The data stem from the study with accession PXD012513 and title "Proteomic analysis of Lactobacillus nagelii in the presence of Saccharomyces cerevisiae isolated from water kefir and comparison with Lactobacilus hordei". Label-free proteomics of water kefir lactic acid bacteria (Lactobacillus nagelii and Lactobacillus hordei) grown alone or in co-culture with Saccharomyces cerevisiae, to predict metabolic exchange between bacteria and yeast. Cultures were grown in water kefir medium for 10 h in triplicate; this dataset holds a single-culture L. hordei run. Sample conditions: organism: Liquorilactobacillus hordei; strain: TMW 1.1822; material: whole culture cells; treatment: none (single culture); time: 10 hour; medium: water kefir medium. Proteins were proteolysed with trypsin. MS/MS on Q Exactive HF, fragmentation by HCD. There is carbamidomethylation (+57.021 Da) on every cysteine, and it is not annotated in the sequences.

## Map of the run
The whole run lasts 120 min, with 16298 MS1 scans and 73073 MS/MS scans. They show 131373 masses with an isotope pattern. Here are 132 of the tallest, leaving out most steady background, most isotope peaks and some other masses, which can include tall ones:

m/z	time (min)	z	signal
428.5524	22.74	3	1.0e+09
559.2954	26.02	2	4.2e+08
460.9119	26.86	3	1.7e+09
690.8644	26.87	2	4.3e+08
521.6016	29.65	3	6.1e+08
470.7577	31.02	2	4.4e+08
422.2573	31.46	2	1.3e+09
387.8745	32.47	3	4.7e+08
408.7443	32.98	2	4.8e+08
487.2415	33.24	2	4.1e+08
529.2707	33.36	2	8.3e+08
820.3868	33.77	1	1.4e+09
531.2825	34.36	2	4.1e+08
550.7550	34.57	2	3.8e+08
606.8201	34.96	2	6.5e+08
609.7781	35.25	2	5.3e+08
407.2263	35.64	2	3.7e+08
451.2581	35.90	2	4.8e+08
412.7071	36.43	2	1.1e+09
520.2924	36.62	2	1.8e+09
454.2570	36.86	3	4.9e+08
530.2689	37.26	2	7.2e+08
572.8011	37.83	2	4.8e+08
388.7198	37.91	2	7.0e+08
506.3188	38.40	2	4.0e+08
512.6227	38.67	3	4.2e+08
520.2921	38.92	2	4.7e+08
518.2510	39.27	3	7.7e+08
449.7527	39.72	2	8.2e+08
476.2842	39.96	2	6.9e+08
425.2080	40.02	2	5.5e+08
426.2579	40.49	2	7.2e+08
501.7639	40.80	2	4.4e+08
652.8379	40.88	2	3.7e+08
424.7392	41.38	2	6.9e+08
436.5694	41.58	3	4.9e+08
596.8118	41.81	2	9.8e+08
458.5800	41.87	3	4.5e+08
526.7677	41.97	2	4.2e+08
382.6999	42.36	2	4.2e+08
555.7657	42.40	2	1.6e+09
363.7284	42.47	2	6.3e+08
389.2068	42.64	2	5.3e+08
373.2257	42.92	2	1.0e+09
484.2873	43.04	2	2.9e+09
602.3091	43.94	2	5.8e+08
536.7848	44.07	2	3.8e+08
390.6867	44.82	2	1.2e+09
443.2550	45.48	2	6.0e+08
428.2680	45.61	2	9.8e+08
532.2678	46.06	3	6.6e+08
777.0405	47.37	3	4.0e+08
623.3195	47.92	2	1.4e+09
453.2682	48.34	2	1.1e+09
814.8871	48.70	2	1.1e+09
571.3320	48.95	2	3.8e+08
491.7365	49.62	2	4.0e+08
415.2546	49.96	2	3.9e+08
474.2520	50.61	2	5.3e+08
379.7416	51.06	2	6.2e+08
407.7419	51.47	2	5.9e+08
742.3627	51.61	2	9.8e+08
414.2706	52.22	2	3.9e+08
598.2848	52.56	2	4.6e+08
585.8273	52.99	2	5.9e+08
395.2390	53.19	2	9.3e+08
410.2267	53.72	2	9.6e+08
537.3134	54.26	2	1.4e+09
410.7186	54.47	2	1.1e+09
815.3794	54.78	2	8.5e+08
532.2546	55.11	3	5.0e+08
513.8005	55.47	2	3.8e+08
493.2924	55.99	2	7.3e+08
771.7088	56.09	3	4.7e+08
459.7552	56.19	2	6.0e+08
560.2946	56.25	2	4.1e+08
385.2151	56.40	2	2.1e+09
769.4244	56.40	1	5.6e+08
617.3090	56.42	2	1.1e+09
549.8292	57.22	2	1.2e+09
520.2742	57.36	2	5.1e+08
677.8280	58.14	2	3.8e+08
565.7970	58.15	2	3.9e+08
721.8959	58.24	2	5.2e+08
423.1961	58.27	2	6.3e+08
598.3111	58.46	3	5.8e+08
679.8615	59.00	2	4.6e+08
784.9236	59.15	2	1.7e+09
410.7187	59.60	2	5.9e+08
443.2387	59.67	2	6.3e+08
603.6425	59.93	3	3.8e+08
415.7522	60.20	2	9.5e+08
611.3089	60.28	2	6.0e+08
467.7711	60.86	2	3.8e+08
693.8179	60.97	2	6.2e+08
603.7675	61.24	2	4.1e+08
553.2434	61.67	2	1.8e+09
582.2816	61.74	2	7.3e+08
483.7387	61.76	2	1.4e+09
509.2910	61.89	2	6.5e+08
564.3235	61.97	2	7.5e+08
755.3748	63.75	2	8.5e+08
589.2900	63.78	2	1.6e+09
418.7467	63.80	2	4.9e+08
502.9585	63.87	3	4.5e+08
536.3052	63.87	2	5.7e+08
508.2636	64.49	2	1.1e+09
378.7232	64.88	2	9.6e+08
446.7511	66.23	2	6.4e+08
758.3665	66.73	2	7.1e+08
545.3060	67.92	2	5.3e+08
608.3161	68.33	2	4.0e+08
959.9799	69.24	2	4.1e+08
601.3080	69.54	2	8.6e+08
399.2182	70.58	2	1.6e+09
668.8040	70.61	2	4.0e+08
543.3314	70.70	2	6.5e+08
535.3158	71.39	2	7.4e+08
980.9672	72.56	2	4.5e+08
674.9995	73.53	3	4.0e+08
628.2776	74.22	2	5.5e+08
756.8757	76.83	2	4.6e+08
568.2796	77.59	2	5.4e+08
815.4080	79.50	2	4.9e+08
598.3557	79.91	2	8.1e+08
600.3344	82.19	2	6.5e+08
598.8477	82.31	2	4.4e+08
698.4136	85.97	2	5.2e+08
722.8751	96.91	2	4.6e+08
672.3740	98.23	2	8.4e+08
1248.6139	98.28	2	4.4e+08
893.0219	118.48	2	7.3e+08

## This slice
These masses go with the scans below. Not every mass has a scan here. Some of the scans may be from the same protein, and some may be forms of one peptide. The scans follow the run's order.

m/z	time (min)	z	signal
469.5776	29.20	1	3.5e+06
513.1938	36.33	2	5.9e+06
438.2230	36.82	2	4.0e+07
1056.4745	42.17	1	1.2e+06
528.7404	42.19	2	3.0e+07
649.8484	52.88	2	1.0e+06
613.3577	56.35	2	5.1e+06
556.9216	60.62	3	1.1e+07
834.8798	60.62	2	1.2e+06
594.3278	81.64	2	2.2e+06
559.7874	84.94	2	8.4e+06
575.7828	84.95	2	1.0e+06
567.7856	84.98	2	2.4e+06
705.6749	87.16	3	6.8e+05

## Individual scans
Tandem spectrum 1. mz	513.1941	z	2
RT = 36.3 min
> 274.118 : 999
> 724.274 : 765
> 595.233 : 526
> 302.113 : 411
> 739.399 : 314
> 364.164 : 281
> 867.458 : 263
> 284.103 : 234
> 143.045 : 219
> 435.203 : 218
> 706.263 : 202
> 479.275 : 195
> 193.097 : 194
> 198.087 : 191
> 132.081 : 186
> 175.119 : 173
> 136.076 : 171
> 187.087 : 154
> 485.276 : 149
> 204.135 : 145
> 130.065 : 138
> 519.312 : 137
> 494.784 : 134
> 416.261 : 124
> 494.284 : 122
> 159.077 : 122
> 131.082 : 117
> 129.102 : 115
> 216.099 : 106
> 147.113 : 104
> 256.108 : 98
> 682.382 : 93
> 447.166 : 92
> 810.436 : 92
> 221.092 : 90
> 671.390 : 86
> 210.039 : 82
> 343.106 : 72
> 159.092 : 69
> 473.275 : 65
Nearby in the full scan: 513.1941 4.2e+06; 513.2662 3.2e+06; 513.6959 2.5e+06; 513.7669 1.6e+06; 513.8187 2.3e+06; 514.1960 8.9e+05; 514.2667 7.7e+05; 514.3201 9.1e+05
Call: DWECACGK
Estimated confidence: 99%
From: DNA-directed RNA polymerase subunit beta' (rpoC, A0A3Q8CS41, Liquorilactobacillus hordei)
Ion assignments: {"y_1-H2O": 129.10, "y_1": 147.11, "immonium W": 159.09, "y_2": 204.14, "a_2": 274.12, "b_2-H2O": 284.10, "b_2": 302.11, "y_3": 364.16, "y_4": 435.20, "y_7-NH3 2+": 447.17, "y_5": 595.23, "y_6-H2O": 706.26, "y_6": 724.27}

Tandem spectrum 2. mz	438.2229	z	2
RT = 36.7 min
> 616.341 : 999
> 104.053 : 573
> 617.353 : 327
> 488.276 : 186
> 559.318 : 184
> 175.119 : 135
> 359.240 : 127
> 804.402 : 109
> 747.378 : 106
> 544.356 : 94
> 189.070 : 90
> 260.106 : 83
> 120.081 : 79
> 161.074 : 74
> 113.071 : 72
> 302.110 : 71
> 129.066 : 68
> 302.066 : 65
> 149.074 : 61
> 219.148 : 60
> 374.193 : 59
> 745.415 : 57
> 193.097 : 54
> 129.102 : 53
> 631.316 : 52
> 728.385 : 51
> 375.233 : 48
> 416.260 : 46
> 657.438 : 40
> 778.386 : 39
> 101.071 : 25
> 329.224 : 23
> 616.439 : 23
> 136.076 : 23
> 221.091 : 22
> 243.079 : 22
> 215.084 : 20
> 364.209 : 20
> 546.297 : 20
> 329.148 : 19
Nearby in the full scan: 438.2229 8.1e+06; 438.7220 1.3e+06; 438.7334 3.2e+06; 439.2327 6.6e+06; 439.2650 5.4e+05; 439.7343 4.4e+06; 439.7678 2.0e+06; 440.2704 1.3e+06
Call: AGMGAEAIR
Estimated confidence: 99%
From: DNA-directed RNA polymerase subunit beta' (rpoC, A0A3Q8CS41, Liquorilactobacillus hordei)
Ion assignments: {"a_2": 101.07, "immonium M": 104.05, "b_2": 129.07, "int. GM-CO": 161.07, "y_1": 175.12, "int. GM": 189.07, "b_3": 260.11, "int. GAEA": 329.15, "y_3": 359.24, "y_7 2+": 374.19, "y_4": 488.28, "y_5": 559.32, "y_6": 616.34, "y_7": 747.38, "y_8": 804.40}

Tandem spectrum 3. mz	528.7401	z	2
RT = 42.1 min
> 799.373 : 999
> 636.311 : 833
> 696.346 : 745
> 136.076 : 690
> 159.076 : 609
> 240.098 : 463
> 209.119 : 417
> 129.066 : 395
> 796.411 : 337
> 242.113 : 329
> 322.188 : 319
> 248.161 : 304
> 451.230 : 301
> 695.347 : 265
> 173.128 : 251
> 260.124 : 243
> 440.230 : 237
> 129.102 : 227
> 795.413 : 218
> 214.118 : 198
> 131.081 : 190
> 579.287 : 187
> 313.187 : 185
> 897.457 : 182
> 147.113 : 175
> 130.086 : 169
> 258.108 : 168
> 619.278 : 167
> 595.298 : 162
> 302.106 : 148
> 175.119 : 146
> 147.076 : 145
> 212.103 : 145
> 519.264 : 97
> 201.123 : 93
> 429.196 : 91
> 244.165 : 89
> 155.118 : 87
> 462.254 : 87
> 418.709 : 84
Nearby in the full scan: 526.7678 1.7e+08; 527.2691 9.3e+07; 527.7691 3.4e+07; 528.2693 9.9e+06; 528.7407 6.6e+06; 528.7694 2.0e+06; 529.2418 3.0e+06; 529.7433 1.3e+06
Call: EQYGQEFR
Estimated confidence: 99%
From: DNA-directed RNA polymerase subunit beta' (rpoC, A0A3Q8CS41, Liquorilactobacillus hordei)
Ion assignments: {"immonium Y": 136.08, "y_1": 175.12, "b_2-H2O": 240.10, "b_2": 258.11, "y_2": 322.19, "y_3": 451.23, "y_4": 579.29, "y_5-NH3": 619.28, "y_5": 636.31, "y_6": 799.37}

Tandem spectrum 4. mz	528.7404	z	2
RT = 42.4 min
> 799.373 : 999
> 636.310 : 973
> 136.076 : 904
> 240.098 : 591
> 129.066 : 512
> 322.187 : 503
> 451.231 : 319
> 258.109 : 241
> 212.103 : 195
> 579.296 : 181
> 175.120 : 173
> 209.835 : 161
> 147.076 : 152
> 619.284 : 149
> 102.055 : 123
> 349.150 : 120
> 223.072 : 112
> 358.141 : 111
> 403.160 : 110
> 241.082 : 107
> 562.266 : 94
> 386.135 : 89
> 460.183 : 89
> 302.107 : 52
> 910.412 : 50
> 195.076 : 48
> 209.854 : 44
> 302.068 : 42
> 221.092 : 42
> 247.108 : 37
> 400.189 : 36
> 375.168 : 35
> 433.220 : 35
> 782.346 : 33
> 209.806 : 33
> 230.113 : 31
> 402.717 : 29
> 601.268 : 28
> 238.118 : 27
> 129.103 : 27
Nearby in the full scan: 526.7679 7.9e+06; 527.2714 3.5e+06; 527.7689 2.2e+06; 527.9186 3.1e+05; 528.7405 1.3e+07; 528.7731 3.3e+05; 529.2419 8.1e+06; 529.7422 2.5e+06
Same precursor as scan 3 and at about the same time. Shared peaks include scan 3's b_2, y_1, y_2, y_3, y_5 and y_6.
Call: EQYGQEFR
Estimated confidence: 99%
From: DNA-directed RNA polymerase subunit beta' (rpoC, A0A3Q8CS41, Liquorilactobacillus hordei)
Ion assignments: {"a_1": 102.06, "immonium Y": 136.08, "y_1": 175.12, "int. YG": 221.09, "a_2": 230.11, "b_2-H2O": 240.10, "b_2-NH3": 241.08, "b_2": 258.11, "y_2": 322.19, "int. QYG": 349.15, "y_6 2+": 400.19, "b_3-H2O": 403.16, "y_3-H2O": 433.22, "y_3": 451.23, "b_4-H2O": 460.18, "y_4-NH3": 562.27, "y_5-NH3": 619.28, "y_5": 636.31, "y_6-NH3": 782.35, "y_6": 799.37, "y_7-NH3": 910.41}

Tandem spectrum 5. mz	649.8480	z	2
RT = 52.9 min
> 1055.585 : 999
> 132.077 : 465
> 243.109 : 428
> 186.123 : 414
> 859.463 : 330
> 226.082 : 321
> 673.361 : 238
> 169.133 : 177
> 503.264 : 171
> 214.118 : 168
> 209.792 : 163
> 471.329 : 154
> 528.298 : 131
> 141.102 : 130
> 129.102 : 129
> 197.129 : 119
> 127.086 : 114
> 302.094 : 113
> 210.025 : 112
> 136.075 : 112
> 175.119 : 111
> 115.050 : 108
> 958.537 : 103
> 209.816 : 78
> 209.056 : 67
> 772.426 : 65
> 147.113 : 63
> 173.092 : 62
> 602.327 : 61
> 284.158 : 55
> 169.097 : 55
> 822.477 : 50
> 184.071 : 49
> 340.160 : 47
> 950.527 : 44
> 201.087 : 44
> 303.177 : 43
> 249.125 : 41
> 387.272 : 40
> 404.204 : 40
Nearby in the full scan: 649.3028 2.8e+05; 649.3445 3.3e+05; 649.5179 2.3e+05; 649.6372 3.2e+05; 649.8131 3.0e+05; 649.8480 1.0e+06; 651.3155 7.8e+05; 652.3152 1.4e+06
Call: not identified

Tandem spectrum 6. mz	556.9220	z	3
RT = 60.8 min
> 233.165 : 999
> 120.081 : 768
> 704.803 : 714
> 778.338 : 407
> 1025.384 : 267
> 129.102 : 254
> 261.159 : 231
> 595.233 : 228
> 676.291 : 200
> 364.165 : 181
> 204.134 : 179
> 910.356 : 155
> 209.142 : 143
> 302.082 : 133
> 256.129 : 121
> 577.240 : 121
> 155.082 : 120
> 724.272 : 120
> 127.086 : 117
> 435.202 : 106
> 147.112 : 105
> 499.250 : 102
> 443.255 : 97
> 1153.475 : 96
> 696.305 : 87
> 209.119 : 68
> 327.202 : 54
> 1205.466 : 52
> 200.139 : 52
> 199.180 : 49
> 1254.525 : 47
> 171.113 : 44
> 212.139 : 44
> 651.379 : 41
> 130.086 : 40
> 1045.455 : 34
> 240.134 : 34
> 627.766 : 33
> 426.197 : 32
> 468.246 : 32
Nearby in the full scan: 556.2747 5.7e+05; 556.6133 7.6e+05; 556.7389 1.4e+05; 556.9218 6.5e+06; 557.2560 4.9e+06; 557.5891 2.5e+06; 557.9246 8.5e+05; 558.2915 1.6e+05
Against scan 1, this peptide measures about 643.37 Da heavier. The peaks in common include scan 1's y_1, y_2, y_3, y_4, y_5 and y_6.
Call: IFGPTKDWECACGK
Estimated confidence: 99%
From: DNA-directed RNA polymerase subunit beta' (rpoC, A0A3Q8CS41, Liquorilactobacillus hordei)
Ion assignments: {"immonium F": 120.08, "int. GP-CO": 127.09, "y_1-H2O": 129.10, "y_1-NH3": 130.09, "y_1": 147.11, "int. GP": 155.08, "y_2": 204.13, "a_2": 233.17, "int. GPT": 256.13, "b_2": 261.16, "int. PTK": 327.20, "y_3": 364.17, "y_4": 435.20, "y_9 2+": 577.24, "y_5": 595.23, "y_10 2+": 627.77, "y_11 2+": 676.29, "y_12 2+": 704.80, "y_6": 724.27, "y_13 2+": 778.34, "y_7": 910.36, "y_8": 1025.38, "y_9": 1153.48, "y_10": 1254.53}

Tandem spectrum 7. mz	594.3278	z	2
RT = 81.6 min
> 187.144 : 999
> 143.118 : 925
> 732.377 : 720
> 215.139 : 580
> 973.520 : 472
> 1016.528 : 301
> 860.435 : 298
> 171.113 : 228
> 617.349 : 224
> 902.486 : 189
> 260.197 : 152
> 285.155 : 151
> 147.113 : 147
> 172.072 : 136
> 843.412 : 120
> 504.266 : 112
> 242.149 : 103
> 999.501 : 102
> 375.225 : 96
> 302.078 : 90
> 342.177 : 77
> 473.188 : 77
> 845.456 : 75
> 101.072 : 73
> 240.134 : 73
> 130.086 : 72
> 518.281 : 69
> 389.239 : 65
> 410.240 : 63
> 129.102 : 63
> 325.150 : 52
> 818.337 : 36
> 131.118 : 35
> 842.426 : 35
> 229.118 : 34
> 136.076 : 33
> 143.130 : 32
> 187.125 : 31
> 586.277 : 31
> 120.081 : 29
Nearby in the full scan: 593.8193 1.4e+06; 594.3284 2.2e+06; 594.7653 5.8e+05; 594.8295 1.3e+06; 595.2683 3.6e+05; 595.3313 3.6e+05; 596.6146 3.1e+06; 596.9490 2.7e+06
Call: TLLQDVELEK
Estimated confidence: 98%
From: DNA-directed RNA polymerase subunit beta' (rpoC, A0A3Q8CS41, Liquorilactobacillus hordei)
Ion assignments: {"immonium Q": 101.07, "y_1-H2O": 129.10, "y_1-NH3": 130.09, "y_1": 147.11, "a_2": 187.14, "b_2": 215.14, "int. VE": 229.12, "int. LQ": 242.15, "y_3": 389.24, "y_4": 518.28, "y_5": 617.35, "y_6": 732.38, "y_7-H2O": 842.43, "y_7-NH3": 843.41, "y_7": 860.44, "y_8": 973.52}
Probably mixed in: GINGIDLEDIK, 2+, precursor 593.82. Ions: b_2 171.11, y_2 260.20, b_3 285.16, b_4 342.18, y_3 375.23, y_4 504.27, y_7 845.46, y_8 902.49, y_9 1016.53

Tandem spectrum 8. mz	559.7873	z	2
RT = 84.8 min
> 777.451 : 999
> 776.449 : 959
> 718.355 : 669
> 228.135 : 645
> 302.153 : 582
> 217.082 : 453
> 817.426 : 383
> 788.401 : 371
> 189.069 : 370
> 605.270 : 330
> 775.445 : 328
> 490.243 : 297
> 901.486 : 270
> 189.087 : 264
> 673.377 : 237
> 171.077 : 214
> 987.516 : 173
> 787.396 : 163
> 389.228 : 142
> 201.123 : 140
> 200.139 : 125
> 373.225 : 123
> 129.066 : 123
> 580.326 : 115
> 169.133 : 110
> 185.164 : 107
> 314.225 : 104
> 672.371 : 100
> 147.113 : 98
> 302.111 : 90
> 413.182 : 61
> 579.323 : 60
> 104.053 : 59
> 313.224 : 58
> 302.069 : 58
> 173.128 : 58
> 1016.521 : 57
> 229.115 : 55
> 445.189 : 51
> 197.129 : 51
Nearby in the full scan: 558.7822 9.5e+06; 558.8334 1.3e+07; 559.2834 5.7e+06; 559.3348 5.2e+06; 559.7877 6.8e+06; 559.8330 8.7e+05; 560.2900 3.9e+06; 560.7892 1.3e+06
Call: MGLVLDMSPR
Estimated confidence: 99%
From: DNA-directed RNA polymerase subunit beta' (rpoC, A0A3Q8CS41, Liquorilactobacillus hordei)
Ion assignments: {"immonium M": 104.05, "b_2": 189.07, "b_3": 302.15, "y_4": 490.24, "y_5": 605.27, "y_6": 718.36, "y_7": 817.43}

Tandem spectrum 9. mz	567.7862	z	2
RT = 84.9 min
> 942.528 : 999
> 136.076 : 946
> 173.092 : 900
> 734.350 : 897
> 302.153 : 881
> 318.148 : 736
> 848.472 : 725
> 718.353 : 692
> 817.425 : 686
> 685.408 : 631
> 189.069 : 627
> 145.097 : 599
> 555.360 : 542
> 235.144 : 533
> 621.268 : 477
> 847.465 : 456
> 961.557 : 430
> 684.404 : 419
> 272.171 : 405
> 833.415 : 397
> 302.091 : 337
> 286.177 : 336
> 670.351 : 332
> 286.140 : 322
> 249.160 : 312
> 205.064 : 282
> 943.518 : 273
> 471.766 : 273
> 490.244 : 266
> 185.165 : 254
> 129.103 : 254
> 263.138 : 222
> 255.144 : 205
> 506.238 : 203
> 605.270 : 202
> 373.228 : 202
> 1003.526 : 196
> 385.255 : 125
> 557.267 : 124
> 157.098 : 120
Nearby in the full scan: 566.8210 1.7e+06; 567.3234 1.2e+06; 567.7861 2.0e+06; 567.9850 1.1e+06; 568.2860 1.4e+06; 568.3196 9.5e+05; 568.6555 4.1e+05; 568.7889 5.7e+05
Compared with scan 8, this peptide measures about 16.00 Da heavier. Shared peaks include scan 8's b_2 and b_3. Shifted by that mass: scan 8's y_4 to 506.24, y_5 to 621.27, y_6 to 734.35, y_7 to 833.42.
Call: MGLVLDM[+15.9949]SPR
Estimated confidence: 90%
Alternatives: M[+15.9949]GLVLDMSPR [5%]
From: DNA-directed RNA polymerase subunit beta' (rpoC, A0A3Q8CS41, Liquorilactobacillus hordei)
Ion assignments for the leading candidate: {"b_2": 189.07, "y_2-NH3": 255.14, "y_2": 272.17, "b_3": 302.15, "y_4": 506.24, "y_5-CH4SO": 557.27, "y_5": 621.27, "y_6-CH4SO": 670.35, "y_6": 734.35, "y_7": 833.42, "y_9": 1003.53}
Probably mixed in: TALYEGLLPR, 2+, precursor 566.82. Ions: b_2 173.09, b_3 286.18, y_3 385.26, y_5 555.36, y_6 684.40, y_7 847.47

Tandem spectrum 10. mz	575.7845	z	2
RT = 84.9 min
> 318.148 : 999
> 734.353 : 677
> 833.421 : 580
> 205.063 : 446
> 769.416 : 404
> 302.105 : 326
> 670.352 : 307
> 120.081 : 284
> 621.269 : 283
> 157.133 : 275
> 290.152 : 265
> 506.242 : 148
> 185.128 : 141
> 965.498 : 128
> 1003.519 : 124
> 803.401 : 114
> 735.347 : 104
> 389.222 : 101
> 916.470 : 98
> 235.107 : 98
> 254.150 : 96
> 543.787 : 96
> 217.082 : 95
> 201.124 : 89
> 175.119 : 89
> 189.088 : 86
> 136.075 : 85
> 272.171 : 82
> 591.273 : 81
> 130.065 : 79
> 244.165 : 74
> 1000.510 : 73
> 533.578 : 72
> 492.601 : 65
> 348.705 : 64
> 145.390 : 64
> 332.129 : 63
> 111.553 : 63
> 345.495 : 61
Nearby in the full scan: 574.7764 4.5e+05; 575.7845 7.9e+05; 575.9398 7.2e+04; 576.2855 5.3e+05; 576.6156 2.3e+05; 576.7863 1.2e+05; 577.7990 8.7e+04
Relative to scan 9, this peptide measures about 16.00 Da heavier. The peaks in common include that scan's y_2, y_4, y_5, y_6, y_7 and y_9. Shifted by that mass: that scan's b_2 to 205.06, b_3 to 318.15.
Call: M[+15.9949]GLVLDM[+15.9949]SPR
Estimated confidence: 99%
From: DNA-directed RNA polymerase subunit beta' (rpoC, A0A3Q8CS41, Liquorilactobacillus hordei)
Ion assignments: {"y_1": 175.12, "b_2": 205.06, "b_3-CH4SO": 254.15, "y_2": 272.17, "a_3": 290.15, "b_3": 318.15, "int. M[+15.9949]SP": 332.13, "y_4": 506.24, "precursor-CH4SO 2+": 543.79, "y_5": 621.27, "y_6-CH4SO": 670.35, "y_6": 734.35, "y_7-CH4SO": 769.42, "y_7": 833.42, "y_9": 1003.52}

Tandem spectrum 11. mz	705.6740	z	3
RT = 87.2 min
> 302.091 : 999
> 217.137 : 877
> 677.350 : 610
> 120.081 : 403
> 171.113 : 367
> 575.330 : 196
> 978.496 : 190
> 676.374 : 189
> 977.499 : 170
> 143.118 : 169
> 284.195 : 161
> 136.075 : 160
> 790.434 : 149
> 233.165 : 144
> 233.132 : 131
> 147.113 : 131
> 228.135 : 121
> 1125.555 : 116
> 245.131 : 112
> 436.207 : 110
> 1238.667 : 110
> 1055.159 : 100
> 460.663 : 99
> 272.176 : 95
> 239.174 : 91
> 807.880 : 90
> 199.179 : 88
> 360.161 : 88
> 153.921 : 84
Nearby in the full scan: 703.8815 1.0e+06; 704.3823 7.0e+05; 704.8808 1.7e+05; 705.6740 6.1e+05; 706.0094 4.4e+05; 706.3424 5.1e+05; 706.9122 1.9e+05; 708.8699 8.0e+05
Call: MIDVNKFDSM[+15.9949]QIGLASSDK
Estimated confidence: 90%
From: DNA-directed RNA polymerase subunit beta' (rpoC, A0A3Q8CS41, Liquorilactobacillus hordei)
Ion assignments: {"immonium F": 120.08, "y_1": 147.11, "a_2": 217.14, "b_2": 245.13, "b_3": 360.16, "y_4": 436.21, "y_7": 677.35, "y_8": 790.43}

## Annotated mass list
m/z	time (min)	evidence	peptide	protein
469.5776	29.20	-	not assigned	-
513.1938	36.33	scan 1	DWECACGK	rpoC
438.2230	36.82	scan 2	AGMGAEAIR	rpoC
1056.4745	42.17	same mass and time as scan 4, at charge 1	EQYGQEFR	rpoC
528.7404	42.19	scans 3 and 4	EQYGQEFR	rpoC
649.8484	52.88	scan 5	not assigned	-
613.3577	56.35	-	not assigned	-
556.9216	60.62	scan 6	IFGPTKDWECACGK	rpoC
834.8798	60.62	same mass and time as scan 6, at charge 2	IFGPTKDWECACGK	rpoC
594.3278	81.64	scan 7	TLLQDVELEK	rpoC
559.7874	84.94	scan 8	MGLVLDMSPR	rpoC
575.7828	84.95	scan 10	M[+15.9949]GLVLDM[+15.9949]SPR	rpoC
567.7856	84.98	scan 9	MGLVLDM[+15.9949]SPR (site uncertain)	rpoC
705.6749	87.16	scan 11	MIDVNKFDSM[+15.9949]QIGLASSDK	rpoC

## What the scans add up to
- Scans 1, 2, 3, 4, 6, 7, 8, 9, 10 and 11: 7 peptides of DNA-directed RNA polymerase subunit beta' (rpoC, A0A3Q8CS41, Liquorilactobacillus hordei). These scans cover residues 1-19, 51-64, 114-123 and 160-186 of its 1222 residues.